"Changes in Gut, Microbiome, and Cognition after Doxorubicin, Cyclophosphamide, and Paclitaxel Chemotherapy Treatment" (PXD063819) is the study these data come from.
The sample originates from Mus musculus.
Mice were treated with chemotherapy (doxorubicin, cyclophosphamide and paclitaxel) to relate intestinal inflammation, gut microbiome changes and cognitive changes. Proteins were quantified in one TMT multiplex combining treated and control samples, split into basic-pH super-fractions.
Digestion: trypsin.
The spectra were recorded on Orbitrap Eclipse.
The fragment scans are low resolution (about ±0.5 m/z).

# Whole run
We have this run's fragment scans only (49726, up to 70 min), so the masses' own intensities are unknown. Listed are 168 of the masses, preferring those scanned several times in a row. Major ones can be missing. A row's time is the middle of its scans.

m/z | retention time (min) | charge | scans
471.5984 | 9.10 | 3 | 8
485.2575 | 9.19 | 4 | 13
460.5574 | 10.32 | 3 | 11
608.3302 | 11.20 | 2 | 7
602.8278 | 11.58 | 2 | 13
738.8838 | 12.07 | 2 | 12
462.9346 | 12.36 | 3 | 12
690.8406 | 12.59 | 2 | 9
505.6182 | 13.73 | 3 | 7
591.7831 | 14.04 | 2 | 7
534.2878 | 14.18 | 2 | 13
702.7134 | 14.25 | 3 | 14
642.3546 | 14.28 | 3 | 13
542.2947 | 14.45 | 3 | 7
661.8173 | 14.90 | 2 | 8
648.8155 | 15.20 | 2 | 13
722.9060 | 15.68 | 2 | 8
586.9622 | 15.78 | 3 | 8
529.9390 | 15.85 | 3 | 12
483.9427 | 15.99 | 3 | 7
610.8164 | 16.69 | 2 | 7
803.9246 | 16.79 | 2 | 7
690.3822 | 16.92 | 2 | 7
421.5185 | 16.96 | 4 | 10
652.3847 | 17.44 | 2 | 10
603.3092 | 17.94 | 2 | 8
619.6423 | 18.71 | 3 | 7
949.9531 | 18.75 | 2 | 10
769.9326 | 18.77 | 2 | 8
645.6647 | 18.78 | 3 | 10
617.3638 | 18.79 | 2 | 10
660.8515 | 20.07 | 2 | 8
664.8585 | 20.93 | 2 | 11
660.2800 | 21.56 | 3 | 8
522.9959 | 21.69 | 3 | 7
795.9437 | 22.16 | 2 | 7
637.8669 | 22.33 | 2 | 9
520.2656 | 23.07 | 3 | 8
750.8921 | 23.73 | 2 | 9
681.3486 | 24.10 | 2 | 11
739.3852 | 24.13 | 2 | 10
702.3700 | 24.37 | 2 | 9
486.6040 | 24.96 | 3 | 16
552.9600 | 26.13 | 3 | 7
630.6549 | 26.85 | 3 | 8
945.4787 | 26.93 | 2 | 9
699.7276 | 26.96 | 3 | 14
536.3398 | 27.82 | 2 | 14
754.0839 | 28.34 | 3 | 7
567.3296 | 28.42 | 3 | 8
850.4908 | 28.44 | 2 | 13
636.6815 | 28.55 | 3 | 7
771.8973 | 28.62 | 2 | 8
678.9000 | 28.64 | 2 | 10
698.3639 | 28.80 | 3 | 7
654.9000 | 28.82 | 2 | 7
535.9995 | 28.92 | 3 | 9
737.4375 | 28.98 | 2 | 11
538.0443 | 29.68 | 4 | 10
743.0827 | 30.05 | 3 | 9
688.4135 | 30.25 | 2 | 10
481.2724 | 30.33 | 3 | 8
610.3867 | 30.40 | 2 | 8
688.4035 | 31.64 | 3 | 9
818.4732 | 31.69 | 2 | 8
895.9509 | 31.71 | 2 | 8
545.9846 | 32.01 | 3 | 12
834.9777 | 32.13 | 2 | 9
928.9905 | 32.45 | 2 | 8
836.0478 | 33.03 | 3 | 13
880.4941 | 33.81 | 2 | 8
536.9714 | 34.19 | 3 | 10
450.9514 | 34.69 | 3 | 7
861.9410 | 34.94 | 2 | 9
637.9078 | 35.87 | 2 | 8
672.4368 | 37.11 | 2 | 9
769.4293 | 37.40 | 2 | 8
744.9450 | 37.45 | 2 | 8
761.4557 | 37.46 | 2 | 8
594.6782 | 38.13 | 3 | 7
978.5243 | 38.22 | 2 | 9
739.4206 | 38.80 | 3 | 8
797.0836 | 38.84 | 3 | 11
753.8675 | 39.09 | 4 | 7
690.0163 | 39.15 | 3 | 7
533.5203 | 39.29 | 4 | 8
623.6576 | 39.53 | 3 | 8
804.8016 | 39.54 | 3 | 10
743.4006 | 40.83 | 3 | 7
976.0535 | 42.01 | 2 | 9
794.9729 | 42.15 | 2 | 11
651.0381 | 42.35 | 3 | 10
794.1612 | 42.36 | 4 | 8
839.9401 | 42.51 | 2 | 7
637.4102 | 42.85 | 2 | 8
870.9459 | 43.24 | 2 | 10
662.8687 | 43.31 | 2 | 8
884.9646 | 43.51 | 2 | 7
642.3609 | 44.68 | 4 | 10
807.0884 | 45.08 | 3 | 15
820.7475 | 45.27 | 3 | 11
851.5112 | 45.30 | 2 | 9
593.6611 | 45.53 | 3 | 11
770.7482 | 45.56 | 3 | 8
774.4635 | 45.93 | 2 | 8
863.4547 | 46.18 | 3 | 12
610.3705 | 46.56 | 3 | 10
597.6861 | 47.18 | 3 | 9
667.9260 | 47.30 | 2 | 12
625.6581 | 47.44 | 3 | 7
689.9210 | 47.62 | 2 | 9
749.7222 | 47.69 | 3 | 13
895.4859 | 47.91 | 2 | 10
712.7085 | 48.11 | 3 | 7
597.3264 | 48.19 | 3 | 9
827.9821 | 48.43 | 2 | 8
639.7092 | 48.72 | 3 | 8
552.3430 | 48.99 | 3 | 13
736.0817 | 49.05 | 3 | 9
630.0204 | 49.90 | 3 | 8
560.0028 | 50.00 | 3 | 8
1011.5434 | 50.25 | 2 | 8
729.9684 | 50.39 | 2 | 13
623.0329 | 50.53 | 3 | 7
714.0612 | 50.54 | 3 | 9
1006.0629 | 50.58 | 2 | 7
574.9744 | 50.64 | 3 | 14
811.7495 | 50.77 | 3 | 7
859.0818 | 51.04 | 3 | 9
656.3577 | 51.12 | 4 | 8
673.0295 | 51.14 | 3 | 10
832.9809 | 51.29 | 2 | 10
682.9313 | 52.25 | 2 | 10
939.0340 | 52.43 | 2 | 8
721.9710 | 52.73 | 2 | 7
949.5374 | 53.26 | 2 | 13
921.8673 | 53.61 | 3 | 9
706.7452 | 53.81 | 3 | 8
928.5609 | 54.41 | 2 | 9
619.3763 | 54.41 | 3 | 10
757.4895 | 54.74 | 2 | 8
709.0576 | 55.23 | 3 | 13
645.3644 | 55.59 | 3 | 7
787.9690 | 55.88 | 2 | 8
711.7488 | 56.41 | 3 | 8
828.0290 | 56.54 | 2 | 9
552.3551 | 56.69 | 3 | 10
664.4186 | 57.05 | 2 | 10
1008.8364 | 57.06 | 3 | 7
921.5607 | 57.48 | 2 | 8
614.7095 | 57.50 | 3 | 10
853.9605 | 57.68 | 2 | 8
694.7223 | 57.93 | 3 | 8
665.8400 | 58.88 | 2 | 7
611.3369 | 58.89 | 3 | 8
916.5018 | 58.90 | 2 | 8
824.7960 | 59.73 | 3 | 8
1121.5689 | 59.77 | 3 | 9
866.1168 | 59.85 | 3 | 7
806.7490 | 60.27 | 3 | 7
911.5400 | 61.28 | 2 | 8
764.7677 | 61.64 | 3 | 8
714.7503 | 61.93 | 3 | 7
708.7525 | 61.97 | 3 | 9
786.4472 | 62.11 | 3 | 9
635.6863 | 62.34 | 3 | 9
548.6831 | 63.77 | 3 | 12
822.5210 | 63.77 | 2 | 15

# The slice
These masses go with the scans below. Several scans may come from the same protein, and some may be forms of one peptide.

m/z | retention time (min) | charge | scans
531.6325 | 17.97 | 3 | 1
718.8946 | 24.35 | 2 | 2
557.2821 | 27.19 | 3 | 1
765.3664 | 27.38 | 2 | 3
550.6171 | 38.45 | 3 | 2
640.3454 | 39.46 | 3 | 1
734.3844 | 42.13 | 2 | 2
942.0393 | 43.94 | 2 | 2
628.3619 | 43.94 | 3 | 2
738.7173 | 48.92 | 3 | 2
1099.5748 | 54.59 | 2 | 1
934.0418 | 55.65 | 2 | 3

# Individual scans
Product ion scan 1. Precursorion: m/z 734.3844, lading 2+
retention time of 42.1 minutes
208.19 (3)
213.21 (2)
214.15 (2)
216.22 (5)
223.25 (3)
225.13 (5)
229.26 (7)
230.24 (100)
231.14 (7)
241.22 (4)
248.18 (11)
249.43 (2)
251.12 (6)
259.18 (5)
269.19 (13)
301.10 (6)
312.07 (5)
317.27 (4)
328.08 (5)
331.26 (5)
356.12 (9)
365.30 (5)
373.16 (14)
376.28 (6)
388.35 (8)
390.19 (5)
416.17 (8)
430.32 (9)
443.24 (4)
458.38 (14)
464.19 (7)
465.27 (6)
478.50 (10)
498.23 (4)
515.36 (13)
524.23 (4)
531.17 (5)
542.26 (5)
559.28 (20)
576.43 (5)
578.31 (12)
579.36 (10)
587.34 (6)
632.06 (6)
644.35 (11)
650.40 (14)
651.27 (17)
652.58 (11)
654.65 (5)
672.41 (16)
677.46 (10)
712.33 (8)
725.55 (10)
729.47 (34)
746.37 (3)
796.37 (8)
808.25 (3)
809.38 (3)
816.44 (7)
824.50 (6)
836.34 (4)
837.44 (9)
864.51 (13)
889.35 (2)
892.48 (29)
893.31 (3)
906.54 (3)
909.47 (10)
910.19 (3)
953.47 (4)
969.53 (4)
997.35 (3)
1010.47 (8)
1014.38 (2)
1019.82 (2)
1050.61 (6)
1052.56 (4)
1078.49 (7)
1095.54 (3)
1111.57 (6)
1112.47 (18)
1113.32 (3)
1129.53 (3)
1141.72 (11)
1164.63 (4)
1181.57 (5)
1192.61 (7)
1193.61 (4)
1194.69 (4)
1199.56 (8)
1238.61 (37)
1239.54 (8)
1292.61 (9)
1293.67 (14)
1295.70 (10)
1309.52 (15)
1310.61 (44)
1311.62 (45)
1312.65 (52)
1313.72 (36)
Sequences that fit:
- [TMT6plex]-PMTLGYWNTR (very strong)
Protein: Glutathione S-transferase Mu 3 (Gstm3, P19639)
Interpreted peaks:
y2-NH3 259.18
y3-NH3 373.16
y3 390.19
a2 430.32
b2 458.38
b3 559.28
y4 576.43
a4 644.35
b4 672.41
precursor-H2O^2+ 725.55
b5 729.47
y6 796.37
a6 864.51
b6 892.48
b6 M+1 893.31
y7 909.47
y8 1010.47
a7 1050.61
b7 1078.49
y9 1141.72
a8 1164.63
b8 1192.61
b8 M+1 1193.61
b9 1293.67

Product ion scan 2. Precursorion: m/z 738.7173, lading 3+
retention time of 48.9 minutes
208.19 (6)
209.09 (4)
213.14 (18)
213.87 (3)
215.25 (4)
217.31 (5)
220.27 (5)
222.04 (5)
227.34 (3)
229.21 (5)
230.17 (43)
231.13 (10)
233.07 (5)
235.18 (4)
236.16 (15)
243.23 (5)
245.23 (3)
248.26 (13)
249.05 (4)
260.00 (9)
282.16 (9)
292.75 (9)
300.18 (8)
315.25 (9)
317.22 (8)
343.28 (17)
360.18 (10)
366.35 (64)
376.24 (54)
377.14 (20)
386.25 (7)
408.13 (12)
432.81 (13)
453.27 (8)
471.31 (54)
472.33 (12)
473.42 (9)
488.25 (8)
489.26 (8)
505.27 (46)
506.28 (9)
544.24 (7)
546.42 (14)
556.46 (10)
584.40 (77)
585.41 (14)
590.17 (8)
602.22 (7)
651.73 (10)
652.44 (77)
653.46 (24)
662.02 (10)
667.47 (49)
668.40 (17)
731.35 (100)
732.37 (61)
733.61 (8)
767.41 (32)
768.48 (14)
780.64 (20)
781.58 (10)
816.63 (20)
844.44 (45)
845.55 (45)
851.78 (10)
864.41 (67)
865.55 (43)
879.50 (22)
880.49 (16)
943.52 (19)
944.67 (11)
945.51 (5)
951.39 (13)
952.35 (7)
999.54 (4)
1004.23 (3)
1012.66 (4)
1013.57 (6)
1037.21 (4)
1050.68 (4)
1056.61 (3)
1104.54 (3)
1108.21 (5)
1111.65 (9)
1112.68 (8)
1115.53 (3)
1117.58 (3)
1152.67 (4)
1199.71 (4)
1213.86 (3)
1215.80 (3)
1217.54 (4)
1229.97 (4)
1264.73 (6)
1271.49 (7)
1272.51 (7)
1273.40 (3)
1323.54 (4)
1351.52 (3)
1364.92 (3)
Sequences that fit:
- [TMT6plex]-IQLM[Oxidation]IVC[Carbamidomethyl]C[Carbamidomethyl]SPDFEK[TMT6plex] (very strong)
Protein: Glutathione S-transferase Mu 3 (Gstm3, P19639)
Interpreted peaks:
b2^2+ 236.16
b3^2+ 292.75
a1 315.25
b1 343.28
b4^2+ 366.35
y1 376.24
y5^2+ 432.81
b2-H2O 453.27
b2 471.31
b2 M+1 472.33
y2-NH3 488.25
y2 505.27
y2 M+1 506.28
y7^2+ or a3 556.46
b3 584.40
b3 M+1 585.41
y3 652.44
y3 M+1 653.46
b4 731.35
b4 M+1 732.37
y4 767.41
y4 M+1 768.48
b5 844.44
y5 864.41
y5 M+1 865.55
b6 943.52
b6 M+1 944.67
y6 951.39
y6 M+1 952.35
y8 1271.49

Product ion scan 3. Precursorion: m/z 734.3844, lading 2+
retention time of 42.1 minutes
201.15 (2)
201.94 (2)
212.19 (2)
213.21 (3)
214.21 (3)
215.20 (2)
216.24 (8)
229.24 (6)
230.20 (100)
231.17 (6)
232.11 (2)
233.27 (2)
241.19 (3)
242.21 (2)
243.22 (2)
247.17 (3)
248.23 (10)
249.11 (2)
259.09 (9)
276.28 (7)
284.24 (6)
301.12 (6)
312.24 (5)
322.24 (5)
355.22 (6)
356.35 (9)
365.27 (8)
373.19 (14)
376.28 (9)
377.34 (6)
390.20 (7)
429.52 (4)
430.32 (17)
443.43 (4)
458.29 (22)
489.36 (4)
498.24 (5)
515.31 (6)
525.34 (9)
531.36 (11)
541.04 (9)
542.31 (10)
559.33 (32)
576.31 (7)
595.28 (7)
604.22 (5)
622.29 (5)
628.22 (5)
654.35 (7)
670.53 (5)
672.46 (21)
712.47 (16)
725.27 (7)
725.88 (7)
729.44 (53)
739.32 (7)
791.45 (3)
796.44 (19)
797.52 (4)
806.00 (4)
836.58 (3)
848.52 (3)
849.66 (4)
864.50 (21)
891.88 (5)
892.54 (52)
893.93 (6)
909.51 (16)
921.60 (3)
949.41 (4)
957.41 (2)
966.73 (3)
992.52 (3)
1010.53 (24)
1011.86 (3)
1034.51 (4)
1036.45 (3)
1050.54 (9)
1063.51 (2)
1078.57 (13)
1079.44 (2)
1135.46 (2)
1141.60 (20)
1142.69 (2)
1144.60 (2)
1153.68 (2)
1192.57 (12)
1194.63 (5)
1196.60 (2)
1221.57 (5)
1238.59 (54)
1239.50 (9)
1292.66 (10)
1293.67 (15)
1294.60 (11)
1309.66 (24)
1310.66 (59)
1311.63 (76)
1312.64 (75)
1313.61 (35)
The same precursor as scan 1 and at about the same time. Recurring here: that scan's b8, b9, y3, y4, y6, y7, y8 and y9.
Sequences that fit:
- [TMT6plex]-PMTLGYWNTR (very strong)
Protein: Glutathione S-transferase Mu 3 (Gstm3, P19639)
Interpreted peaks:
y2-NH3 259.09
y2 276.28
y3-NH3 373.19
y3 390.20
a2 430.32
b2 458.29
a3 531.36
b3-NH3 542.31
b3 559.33
y4 576.31
b4-H2O 654.35
b4 672.46
b5 729.44
y5 739.32
y6 796.44
y6 M+1 797.52
a6 864.50
b6 892.54
y7 909.51
y8-H2O 992.52
y8 1010.53
a7 1050.54
b7 1078.57
b7 M+1 1079.44
y9 1141.60
y9 M+1 1142.69
b8 1192.57
b9 1293.67
b9 M+1 1294.60

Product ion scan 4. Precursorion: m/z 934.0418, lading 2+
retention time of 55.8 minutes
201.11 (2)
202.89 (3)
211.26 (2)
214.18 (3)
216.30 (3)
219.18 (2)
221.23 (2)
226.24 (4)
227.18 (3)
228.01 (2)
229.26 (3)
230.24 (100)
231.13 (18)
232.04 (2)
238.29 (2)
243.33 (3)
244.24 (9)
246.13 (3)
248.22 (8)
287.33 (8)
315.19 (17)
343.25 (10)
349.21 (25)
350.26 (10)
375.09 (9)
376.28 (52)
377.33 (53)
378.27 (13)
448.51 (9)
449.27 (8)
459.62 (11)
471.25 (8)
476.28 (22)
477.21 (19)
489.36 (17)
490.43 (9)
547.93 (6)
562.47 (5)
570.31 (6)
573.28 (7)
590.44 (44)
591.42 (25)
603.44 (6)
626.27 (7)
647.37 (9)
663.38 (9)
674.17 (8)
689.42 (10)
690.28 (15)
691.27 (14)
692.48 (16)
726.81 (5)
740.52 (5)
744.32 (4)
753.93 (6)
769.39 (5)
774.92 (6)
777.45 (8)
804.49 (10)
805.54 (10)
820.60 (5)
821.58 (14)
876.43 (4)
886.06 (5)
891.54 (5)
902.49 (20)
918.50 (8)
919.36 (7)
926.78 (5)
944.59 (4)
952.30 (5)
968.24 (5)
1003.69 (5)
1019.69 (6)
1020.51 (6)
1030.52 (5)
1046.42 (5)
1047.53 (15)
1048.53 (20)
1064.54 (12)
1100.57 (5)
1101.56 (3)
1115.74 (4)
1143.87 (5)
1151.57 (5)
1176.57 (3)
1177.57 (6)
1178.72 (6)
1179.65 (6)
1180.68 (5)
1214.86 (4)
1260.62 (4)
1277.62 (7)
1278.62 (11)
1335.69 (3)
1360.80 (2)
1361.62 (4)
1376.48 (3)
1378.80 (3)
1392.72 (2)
Sequences that fit:
- [TMT6plex]-FVNTLNEMVTIK[TMT6plex] (very strong)
Protein: Solute carrier family 15 member 1 (Slc15a1, Q9JIP7)
Interpreted peaks:
a1 349.21
y1 376.28
b1 377.33
b1 M+1 378.27
b2 476.28
y2 489.36
y3 590.44
a4 663.38
y4 689.42
b5 804.49
y5 820.60
b6 918.50
b7-NH3 1030.52
b7 1047.53
b10-H2O 1360.80
b10-NH3 1361.62
b10 1378.80

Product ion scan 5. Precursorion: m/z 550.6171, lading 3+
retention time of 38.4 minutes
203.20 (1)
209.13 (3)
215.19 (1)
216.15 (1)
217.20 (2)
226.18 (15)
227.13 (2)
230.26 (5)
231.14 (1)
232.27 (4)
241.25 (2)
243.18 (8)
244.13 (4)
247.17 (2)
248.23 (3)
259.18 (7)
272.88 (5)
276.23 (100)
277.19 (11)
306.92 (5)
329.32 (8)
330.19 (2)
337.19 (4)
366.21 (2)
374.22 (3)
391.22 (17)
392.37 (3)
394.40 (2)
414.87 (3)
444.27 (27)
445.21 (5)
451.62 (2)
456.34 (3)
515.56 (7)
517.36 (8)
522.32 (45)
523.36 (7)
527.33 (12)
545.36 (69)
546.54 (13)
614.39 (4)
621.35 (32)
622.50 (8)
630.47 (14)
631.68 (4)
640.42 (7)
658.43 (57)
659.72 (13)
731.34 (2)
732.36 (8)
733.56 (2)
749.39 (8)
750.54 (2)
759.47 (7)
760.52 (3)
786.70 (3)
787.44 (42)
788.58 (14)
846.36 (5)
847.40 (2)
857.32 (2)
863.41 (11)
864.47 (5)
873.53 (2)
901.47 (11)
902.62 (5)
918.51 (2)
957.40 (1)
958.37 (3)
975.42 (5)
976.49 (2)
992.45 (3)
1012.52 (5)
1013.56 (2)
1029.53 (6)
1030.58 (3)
Sequences that fit:
- [TMT6plex]-VDTLENQVMDTR (very strong)
Protein: Glutathione S-transferase Mu 3 (Gstm3, P19639)
Interpreted peaks:
y2-NH3 259.18
y2 276.23
b1 329.32
y3-NH3 374.22
y3 391.22
y3 M+1 392.37
b2 444.27
b2 M+1 445.21
a3 517.36
y4 522.32
y4 M+1 523.36
b3-H2O 527.33
b3 545.36
b3 M+1 546.54
y5 621.35
y5 M+1 622.50
b9^2+ or a4 630.47
b4-H2O 640.42
b4 658.43
y6 749.39
y6 M+1 750.54
b5 787.44
b5 M+1 788.58
y7 863.41
y7 M+1 864.47
b6 901.47
b6 M+1 902.62
y8 992.45
b7 1029.53
b7 M+1 1030.58

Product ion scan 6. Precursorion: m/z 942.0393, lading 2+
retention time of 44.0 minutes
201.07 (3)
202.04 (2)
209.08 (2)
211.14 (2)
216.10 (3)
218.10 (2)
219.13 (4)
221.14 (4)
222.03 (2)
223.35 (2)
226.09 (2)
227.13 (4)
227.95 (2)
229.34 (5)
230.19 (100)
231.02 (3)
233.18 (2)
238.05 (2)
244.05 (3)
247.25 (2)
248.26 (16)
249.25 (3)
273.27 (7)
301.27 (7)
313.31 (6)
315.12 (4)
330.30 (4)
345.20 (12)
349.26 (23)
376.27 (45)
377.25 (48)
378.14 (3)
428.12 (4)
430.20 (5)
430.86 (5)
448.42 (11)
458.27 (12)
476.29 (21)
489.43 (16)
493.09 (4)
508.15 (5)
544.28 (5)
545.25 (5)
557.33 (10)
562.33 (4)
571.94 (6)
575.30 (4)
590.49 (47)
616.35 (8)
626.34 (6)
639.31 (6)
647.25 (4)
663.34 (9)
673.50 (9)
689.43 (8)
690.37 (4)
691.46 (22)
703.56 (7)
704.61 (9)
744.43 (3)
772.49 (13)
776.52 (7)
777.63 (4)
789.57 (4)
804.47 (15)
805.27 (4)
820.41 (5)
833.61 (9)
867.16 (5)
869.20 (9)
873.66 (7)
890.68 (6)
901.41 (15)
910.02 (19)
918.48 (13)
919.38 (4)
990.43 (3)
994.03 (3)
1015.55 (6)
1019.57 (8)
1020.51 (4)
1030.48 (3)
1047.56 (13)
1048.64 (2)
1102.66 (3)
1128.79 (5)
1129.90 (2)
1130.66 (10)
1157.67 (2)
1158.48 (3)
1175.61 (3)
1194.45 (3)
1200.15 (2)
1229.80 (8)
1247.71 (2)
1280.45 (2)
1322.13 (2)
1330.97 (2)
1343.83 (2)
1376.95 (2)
Against scan 4, the neutral mass is about 16.00 Da heavier. The peaks in common include scan 4's b2, b5, b6, b7, y1, y2, y3 and y4.
Sequences that fit:
- [TMT6plex]-FVNTLNEM[Oxidation]VTIK[TMT6plex] (very strong)
Protein: Solute carrier family 15 member 1 (Slc15a1, Q9JIP7)
Interpreted peaks:
a1 349.26
y1 376.27
b1 377.25
b1 M+1 378.14
a2 448.42
b2-H2O 458.27
b2 476.29
y2 489.43
a3 562.33
y3 590.49
a4 663.34
b4-H2O 673.50
y4 689.43
y4 M+1 690.37
b4 691.46
y10^2+ 704.61
a5 776.52
b5 804.47
b6-NH3 901.41
b6 918.48
b6 M+1 919.38
a7 1019.57
b7-NH3 1030.48
b7 1047.56
b7 M+1 1048.64
y8-NH3 1175.61

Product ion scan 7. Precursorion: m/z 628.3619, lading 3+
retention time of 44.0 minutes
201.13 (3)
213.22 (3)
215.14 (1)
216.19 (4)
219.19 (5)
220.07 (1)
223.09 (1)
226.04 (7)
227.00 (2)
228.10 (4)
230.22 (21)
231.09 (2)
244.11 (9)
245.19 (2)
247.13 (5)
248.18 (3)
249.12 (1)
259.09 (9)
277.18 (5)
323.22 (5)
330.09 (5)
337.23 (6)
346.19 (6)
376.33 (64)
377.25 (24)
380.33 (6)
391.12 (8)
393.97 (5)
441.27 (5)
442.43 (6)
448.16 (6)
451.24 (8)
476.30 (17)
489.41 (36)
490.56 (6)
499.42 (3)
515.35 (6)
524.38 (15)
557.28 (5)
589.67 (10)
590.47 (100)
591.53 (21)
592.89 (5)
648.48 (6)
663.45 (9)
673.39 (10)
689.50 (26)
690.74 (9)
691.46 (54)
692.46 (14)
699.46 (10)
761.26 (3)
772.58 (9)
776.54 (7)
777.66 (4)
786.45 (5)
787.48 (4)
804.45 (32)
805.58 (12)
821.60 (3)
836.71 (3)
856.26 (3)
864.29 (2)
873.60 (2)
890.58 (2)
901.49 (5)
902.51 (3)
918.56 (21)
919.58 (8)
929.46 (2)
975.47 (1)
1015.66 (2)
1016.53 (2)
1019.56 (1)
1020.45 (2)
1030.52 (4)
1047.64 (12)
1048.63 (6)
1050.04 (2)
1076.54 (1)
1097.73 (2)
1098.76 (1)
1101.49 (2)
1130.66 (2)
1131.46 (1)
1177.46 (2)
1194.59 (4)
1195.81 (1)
Same neutral mass as scan 6, at another charge and at about the same time. The peaks in common include that scan's b4, b5, b6, b7, y1, y2, y3 and y4.
Sequences that fit:
- [TMT6plex]-FVNTLNEM[Oxidation]VTIK[TMT6plex] (very strong)
Protein: Solute carrier family 15 member 1 (Slc15a1, Q9JIP7)
Interpreted peaks:
y1 376.33
b2 476.30
y2 489.41
y2 M+1 490.56
b7-H2O^2+ 515.35
b7^2+ 524.38
y3 590.47
y3 M+1 591.53
a4 663.45
b4-H2O 673.39
y4 689.50
b4 691.46
b4 M+1 692.46
a5 776.54
b5 804.45
b5 M+1 805.58
b6 918.56
b6 M+1 919.58
b7 1047.64
b7 M+1 1048.63
b8 1194.59

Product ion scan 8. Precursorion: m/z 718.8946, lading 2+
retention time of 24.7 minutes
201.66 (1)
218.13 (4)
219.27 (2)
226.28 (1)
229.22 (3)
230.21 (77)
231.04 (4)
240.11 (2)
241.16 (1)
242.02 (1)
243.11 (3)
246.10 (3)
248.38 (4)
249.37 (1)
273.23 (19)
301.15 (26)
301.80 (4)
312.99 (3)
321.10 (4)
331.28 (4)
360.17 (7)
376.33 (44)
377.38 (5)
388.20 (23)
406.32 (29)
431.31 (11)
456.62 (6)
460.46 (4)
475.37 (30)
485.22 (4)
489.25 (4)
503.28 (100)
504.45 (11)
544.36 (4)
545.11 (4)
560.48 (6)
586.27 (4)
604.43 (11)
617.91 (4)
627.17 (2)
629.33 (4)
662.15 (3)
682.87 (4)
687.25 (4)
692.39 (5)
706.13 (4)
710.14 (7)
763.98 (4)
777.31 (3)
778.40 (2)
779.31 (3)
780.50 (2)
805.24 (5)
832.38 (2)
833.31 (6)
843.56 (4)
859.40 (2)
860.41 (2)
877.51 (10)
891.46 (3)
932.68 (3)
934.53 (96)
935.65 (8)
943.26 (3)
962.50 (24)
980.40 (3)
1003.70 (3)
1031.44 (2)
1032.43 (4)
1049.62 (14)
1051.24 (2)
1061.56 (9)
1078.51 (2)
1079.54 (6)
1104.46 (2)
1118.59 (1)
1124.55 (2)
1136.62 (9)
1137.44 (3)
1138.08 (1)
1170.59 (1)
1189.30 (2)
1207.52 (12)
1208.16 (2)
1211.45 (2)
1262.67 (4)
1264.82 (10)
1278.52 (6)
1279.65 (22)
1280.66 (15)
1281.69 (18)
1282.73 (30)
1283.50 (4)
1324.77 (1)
Sequences that fit:
- [TMT6plex]-ASDGC[Carbamidomethyl]LEVK[TMT6plex] (very strong)
Protein: Solute carrier family 15 member 1 (Slc15a1, Q9JIP7)
Interpreted peaks:
a1 273.23
b1 301.15
y1 376.33
y1 M+1 377.38
b2 388.20
y2 475.37
b3-H2O 485.22
b3 503.28
b3 M+1 504.45
y3 604.43
a5 692.39
y5 877.51
y6 934.53
y6 M+1 935.65
b7 962.50
y7 1049.62
b8 1061.56
y8-H2O 1118.59
y8 1136.62
y8 M+1 1137.44

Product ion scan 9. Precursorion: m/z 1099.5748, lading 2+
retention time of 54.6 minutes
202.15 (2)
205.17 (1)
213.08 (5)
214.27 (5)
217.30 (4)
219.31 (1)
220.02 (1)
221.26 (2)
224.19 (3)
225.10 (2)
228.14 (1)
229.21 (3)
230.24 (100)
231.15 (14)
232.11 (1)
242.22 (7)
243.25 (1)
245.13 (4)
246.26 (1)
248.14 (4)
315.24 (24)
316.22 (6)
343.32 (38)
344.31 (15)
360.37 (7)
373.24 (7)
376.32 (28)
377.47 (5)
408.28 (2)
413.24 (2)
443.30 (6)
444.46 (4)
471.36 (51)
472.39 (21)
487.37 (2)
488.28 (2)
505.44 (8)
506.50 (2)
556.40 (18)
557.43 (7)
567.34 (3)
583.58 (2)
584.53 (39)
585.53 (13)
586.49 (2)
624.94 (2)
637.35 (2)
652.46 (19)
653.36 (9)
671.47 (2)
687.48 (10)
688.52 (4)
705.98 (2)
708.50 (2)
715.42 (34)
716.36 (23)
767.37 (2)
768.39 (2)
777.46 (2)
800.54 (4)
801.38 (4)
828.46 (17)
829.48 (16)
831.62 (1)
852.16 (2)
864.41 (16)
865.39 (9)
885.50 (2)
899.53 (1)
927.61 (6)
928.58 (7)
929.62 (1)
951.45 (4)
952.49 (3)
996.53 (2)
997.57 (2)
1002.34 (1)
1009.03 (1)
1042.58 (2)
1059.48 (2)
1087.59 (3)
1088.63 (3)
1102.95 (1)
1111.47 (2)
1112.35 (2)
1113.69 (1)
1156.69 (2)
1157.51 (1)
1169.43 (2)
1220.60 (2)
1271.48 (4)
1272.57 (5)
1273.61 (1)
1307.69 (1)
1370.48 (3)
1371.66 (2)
Relative to scan 2, the neutral mass is about 16.00 Da lighter. The peaks in common include that scan's b3, y1, y2, y3, y4, y5, y6 and y8. Shifted by that mass: scan 2's b4 to 715.42, b5 to 828.46, b6 to 927.61.
Sequences that fit:
- [TMT6plex]-IQLMIVC[Carbamidomethyl]C[Carbamidomethyl]SPDFEK[TMT6plex] (very strong)
Protein: Glutathione S-transferase Mu 3 (Gstm3, P19639)
Interpreted peaks:
a1 315.24
b1 343.32
y1 376.32
y1 M+1 377.47
a2 443.30
b2 471.36
b2 M+1 472.39
y2 505.44
y2 M+1 506.50
a3 or y7^2+ 556.40
b3-NH3 567.34
b3 584.53
b3 M+1 585.53
y3 652.46
y3 M+1 653.36
a4 687.48
b4 715.42
y4 767.37
a5 800.54
b5 828.46
y5 864.41
y5 M+1 865.39
b6 927.61
y13^2+ 928.58
y6 951.45
y6 M+1 952.49
b7 1087.59
y7 1111.47
y8 1271.48

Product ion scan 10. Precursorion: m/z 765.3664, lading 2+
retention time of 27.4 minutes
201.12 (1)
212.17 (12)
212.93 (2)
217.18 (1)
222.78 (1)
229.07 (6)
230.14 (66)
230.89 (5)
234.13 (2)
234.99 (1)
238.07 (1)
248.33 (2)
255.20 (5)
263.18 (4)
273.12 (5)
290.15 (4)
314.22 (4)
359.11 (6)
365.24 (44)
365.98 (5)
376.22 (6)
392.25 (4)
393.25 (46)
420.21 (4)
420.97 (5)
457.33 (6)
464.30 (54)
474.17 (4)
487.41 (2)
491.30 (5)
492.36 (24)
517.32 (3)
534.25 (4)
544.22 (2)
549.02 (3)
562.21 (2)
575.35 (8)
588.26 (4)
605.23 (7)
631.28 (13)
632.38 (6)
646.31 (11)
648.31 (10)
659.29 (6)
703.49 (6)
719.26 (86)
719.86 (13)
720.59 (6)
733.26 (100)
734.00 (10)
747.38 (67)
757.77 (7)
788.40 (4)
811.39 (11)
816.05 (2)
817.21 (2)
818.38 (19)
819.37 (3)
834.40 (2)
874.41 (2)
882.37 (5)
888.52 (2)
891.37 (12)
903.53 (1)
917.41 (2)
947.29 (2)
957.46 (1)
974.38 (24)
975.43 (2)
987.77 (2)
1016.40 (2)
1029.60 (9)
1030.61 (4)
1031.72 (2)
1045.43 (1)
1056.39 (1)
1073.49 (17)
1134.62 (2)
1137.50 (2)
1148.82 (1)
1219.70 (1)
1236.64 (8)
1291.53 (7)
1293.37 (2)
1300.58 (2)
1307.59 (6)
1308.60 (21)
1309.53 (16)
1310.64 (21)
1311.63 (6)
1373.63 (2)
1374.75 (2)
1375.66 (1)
Sequences that fit:
- [TMT6plex]-YVM[Oxidation]GDAPNFDR (very strong)
Protein: Glutathione S-transferase Mu 3 (Gstm3, P19639)
Interpreted peaks:
y2-NH3 273.12
y2 290.15
a1 365.24
b1 393.25
y3-NH3 420.21
a2 464.30
b2 492.36
y4-NH3 534.25
y5-NH3 631.28
y5-NH3 M+1 632.38
y5 648.31
y6 719.26
b5 811.39
y7 834.40
y8-NH3 874.41
b6 882.37
y8 891.37

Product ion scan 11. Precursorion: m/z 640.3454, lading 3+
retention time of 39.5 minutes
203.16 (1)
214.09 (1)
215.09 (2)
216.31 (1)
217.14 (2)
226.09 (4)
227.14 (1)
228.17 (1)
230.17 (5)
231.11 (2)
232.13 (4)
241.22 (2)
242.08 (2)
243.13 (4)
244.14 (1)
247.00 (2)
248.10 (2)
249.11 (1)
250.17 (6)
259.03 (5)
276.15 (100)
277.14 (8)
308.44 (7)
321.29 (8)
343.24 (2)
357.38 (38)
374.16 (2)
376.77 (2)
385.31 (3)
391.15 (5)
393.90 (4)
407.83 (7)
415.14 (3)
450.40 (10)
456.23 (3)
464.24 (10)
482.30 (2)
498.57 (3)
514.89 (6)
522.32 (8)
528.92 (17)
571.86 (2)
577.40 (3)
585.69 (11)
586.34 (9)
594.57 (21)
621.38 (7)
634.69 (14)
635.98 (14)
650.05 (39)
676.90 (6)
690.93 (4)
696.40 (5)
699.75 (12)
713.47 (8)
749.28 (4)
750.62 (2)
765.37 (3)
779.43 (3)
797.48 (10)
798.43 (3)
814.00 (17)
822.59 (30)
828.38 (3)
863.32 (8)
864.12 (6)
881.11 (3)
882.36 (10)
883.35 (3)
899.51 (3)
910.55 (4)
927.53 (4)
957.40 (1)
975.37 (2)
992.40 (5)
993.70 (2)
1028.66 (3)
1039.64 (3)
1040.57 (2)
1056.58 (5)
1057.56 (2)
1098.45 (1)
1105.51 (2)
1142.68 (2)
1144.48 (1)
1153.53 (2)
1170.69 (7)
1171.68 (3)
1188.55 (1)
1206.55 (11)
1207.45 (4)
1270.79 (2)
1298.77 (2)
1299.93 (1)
Against scan 5, this peptide measures about 269.18 Da heavier. The peaks in common include scan 5's y2, y3, y4, y5, y6 and y8. Moved by the same mass: that scan's b2 to 713.47 (b4 here), b4 to 927.53 (b6 here), b5 to 1056.58 (b7 here), b6 to 1170.69 (b8 here), b7 to 1298.77 (b9 here).
Sequences that fit:
- [TMT6plex]-IRVDTLENQVMDTR (very strong)
Protein: Glutathione S-transferase Mu 3 (Gstm3, P19639)
Interpreted peaks:
b2^2+ 250.17
y2 276.15
b1 343.24
b4^2+ 357.38
y3-NH3 374.16
y3 391.15
b5^2+ 407.83
b6^2+ 464.24
b2-NH3 482.30
y4 522.32
b7^2+ 528.92
b8^2+ 585.69
y5 621.38
precursor-H2O^3+ 634.69
b9^2+ 650.05
b4-NH3 696.40
b10^2+ 699.75
b4 713.47
y6 749.28
b5-NH3 797.48
b5-NH3 M+1 798.43
b12^2+ 822.59
b6-NH3 910.55
b6 927.53
y8 992.40
b7-NH3 1039.64
b7-NH3 M+1 1040.57
b7 1056.58
b7 M+1 1057.56
y9 1105.51
b8 1170.69
b8 M+1 1171.68
y10 1206.55
y10 M+1 1207.45
b9 1298.77
b9 M+1 1299.93

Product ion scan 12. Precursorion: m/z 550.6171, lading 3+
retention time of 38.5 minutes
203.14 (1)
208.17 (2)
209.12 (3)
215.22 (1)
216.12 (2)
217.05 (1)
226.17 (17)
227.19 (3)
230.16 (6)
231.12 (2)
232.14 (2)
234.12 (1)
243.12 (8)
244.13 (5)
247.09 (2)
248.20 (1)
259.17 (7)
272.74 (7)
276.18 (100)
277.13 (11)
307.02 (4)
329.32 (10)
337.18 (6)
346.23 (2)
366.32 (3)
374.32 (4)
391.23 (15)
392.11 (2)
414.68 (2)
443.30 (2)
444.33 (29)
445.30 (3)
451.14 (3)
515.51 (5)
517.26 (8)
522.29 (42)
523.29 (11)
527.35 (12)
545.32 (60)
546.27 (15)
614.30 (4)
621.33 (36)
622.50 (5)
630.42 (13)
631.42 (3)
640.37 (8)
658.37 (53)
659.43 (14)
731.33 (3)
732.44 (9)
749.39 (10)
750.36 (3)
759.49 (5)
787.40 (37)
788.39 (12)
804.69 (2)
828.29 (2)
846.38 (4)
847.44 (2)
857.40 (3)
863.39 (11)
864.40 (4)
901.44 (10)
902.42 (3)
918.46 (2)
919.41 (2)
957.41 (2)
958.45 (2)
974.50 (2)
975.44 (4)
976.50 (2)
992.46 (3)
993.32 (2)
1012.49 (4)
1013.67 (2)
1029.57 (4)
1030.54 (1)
Same precursor as scan 5 and at about the same time. Shared peaks include that scan's b7, y2, y3, y4, y5, y6, y7 and y8.
Sequences that fit:
- [TMT6plex]-VDTLENQVMDTR (very strong)
Protein: Glutathione S-transferase Mu 3 (Gstm3, P19639)
Interpreted peaks:
y2-NH3 259.17
y2 276.18
b1 329.32
y3 391.23
y3 M+1 392.11
b2 444.33
b2 M+1 445.30
a3 517.26
y4 522.29
y4 M+1 523.29
b3-H2O 527.35
b3 545.32
b3 M+1 546.27
y5 621.33
y5 M+1 622.50
b9^2+ or a4 630.42
b4-H2O 640.37
b4 658.37
b4 M+1 659.43
y6-H2O 731.33
y6-NH3 732.44
y6 749.39
y6 M+1 750.36
a5 759.49
b5 787.40
b5 M+1 788.39
y7-NH3 846.38
y7-NH3 M+1 847.44
y7 863.39
y7 M+1 864.40
b6 901.44
b6 M+1 902.42
y8-NH3 975.44
y8-NH3 M+1 976.50
y8 992.46
y8 M+1 993.32
b7-NH3 1012.49
b7-NH3 M+1 1013.67
b7 1029.57
b7 M+1 1030.54

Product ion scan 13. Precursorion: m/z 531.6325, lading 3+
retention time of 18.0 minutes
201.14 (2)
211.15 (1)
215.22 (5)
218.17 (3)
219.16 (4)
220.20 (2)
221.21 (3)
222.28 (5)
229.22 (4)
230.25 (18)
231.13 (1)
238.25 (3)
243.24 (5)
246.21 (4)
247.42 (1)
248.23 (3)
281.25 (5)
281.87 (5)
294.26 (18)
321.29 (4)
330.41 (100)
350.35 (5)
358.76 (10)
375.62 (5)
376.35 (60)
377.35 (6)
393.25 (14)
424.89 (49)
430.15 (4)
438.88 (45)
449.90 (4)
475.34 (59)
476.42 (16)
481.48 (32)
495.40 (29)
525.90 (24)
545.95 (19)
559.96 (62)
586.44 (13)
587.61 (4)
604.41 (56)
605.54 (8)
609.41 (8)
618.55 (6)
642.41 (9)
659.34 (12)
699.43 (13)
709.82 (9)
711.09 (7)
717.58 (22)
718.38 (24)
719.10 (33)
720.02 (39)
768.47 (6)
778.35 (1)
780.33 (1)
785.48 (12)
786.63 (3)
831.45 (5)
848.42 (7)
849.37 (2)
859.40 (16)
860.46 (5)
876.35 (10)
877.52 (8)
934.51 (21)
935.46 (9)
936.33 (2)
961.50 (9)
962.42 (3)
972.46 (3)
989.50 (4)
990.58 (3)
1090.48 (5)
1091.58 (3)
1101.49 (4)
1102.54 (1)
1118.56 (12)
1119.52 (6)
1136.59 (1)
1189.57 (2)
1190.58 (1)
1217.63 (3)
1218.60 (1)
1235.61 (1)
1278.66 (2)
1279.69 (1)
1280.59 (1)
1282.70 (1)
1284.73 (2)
Relative to scan 8, this peptide measures about 156.10 Da heavier. The peaks in common include scan 8's y1, y2, y3, y6 and y8. Shifted by that mass: that scan's b3 to 659.34 (b4 here), b7 to 1118.56 (b8 here), b8 to 1217.63 (b9 here).
Sequences that fit:
- [TMT6plex]-RASDGC[Carbamidomethyl]LEVK[TMT6plex] (very strong)
Protein: Solute carrier family 15 member 1 (Slc15a1, Q9JIP7)
Interpreted peaks:
y2^2+ 238.25
b4^2+ 330.41
b5^2+ 358.76
y1 376.35
y1 M+1 377.35
b6^2+ 438.88
y2 475.34
y2 M+1 476.42
b7^2+ 495.40
b8^2+ 559.96
y3-H2O 586.44
y3-H2O M+1 587.61
y3 604.41
y3 M+1 605.54
b9^2+ 609.41
b4-NH3 642.41
b4 659.34
y4-H2O 699.43
y4 717.58
b6-NH3 or y5-H2O 859.40
b6 876.35
y6 934.51
y6 M+1 935.46
a7 961.50
b7-NH3 972.46
b7 989.50
b7 M+1 990.58
b8-NH3 1101.49
b8-NH3 M+1 1102.54
b8 1118.56
y8 1136.59
b9 1217.63
b9 M+1 1218.60

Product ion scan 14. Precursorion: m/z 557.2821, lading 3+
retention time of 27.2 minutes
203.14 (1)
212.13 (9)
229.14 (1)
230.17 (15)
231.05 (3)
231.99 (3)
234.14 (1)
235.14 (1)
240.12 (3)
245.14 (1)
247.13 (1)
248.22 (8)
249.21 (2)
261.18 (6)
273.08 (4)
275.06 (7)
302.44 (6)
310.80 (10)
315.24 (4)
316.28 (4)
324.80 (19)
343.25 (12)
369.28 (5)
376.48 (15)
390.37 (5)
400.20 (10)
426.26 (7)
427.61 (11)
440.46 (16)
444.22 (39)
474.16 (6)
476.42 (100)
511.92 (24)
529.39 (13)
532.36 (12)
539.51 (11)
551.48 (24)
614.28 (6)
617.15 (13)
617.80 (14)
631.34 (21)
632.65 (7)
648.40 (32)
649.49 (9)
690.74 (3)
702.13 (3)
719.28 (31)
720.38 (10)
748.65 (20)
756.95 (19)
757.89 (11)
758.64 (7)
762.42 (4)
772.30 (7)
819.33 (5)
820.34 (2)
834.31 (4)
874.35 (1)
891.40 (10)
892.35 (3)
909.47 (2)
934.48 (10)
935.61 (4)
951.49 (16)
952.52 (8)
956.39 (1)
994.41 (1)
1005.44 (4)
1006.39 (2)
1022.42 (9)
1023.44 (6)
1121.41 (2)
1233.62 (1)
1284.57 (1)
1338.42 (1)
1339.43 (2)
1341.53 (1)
Compared with scan 10, this peptide measures about 140.11 Da heavier. Shared peaks include scan 10's y6, y7 and y8. Shifted by that mass: that scan's b5 to 951.49 (b6 here).
Sequences that fit:
- [TMT6plex]-RYVMGDAPNFDR (very strong)
Protein: Glutathione S-transferase Mu 3 (Gstm3, P19639)
Interpreted peaks:
y2-NH3 273.08
b3^2+ or y5^2+ 324.80
b4^2+ 390.37
b6^2+ 476.42
y9^2+ or b7^2+ 511.92
b2-NH3 532.36
b9^2+ 617.80
b3-NH3 or y5-NH3 631.34
y5 or b3 648.40
b10^2+ 690.74
y6 719.28
y6 M+1 720.38
b11^2+ 748.65
b4-NH3 762.42
y7 834.31
y8 891.40
y8 M+1 892.35
b6-NH3 934.48
b6-NH3 M+1 935.61
b6 951.49
b6 M+1 952.52
y9 or b7 1022.42
y10 1121.41
b9 1233.62
y11 1284.57

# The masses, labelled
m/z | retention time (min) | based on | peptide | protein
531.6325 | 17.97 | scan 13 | [TMT6plex]-RASDGC[Carbamidomethyl]LEVK[TMT6plex] | Slc15a1
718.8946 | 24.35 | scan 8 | [TMT6plex]-ASDGC[Carbamidomethyl]LEVK[TMT6plex] | Slc15a1
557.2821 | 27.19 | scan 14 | [TMT6plex]-RYVMGDAPNFDR | Gstm3
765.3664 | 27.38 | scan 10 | [TMT6plex]-YVM[Oxidation]GDAPNFDR | Gstm3
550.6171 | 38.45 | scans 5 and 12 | [TMT6plex]-VDTLENQVMDTR | Gstm3
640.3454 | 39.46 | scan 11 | [TMT6plex]-IRVDTLENQVMDTR | Gstm3
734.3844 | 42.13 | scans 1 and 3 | [TMT6plex]-PMTLGYWNTR | Gstm3
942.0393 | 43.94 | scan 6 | [TMT6plex]-FVNTLNEM[Oxidation]VTIK[TMT6plex] | Slc15a1
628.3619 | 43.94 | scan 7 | [TMT6plex]-FVNTLNEM[Oxidation]VTIK[TMT6plex] | Slc15a1
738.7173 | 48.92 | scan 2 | [TMT6plex]-IQLM[Oxidation]IVC[Carbamidomethyl]C[Carbamidomethyl]SPDFEK[TMT6plex] | Gstm3
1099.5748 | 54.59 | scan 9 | [TMT6plex]-IQLMIVC[Carbamidomethyl]C[Carbamidomethyl]SPDFEK[TMT6plex] | Gstm3
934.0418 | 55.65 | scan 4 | [TMT6plex]-FVNTLNEMVTIK[TMT6plex] | Slc15a1

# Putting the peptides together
- Scans 1, 2, 3, 5, 9, 10, 11, 12 and 14: 6 peptides of Glutathione S-transferase Mu 3 (Gstm3, P19639). These scans cover residues 2-11, 32-43 and 95-122 of its 218 residues.
- Scans 4, 6, 7, 8 and 13: 3 peptides of Solute carrier family 15 member 1 (Slc15a1, Q9JIP7). These scans cover residues 491-502 and 561-570 of its 709 residues.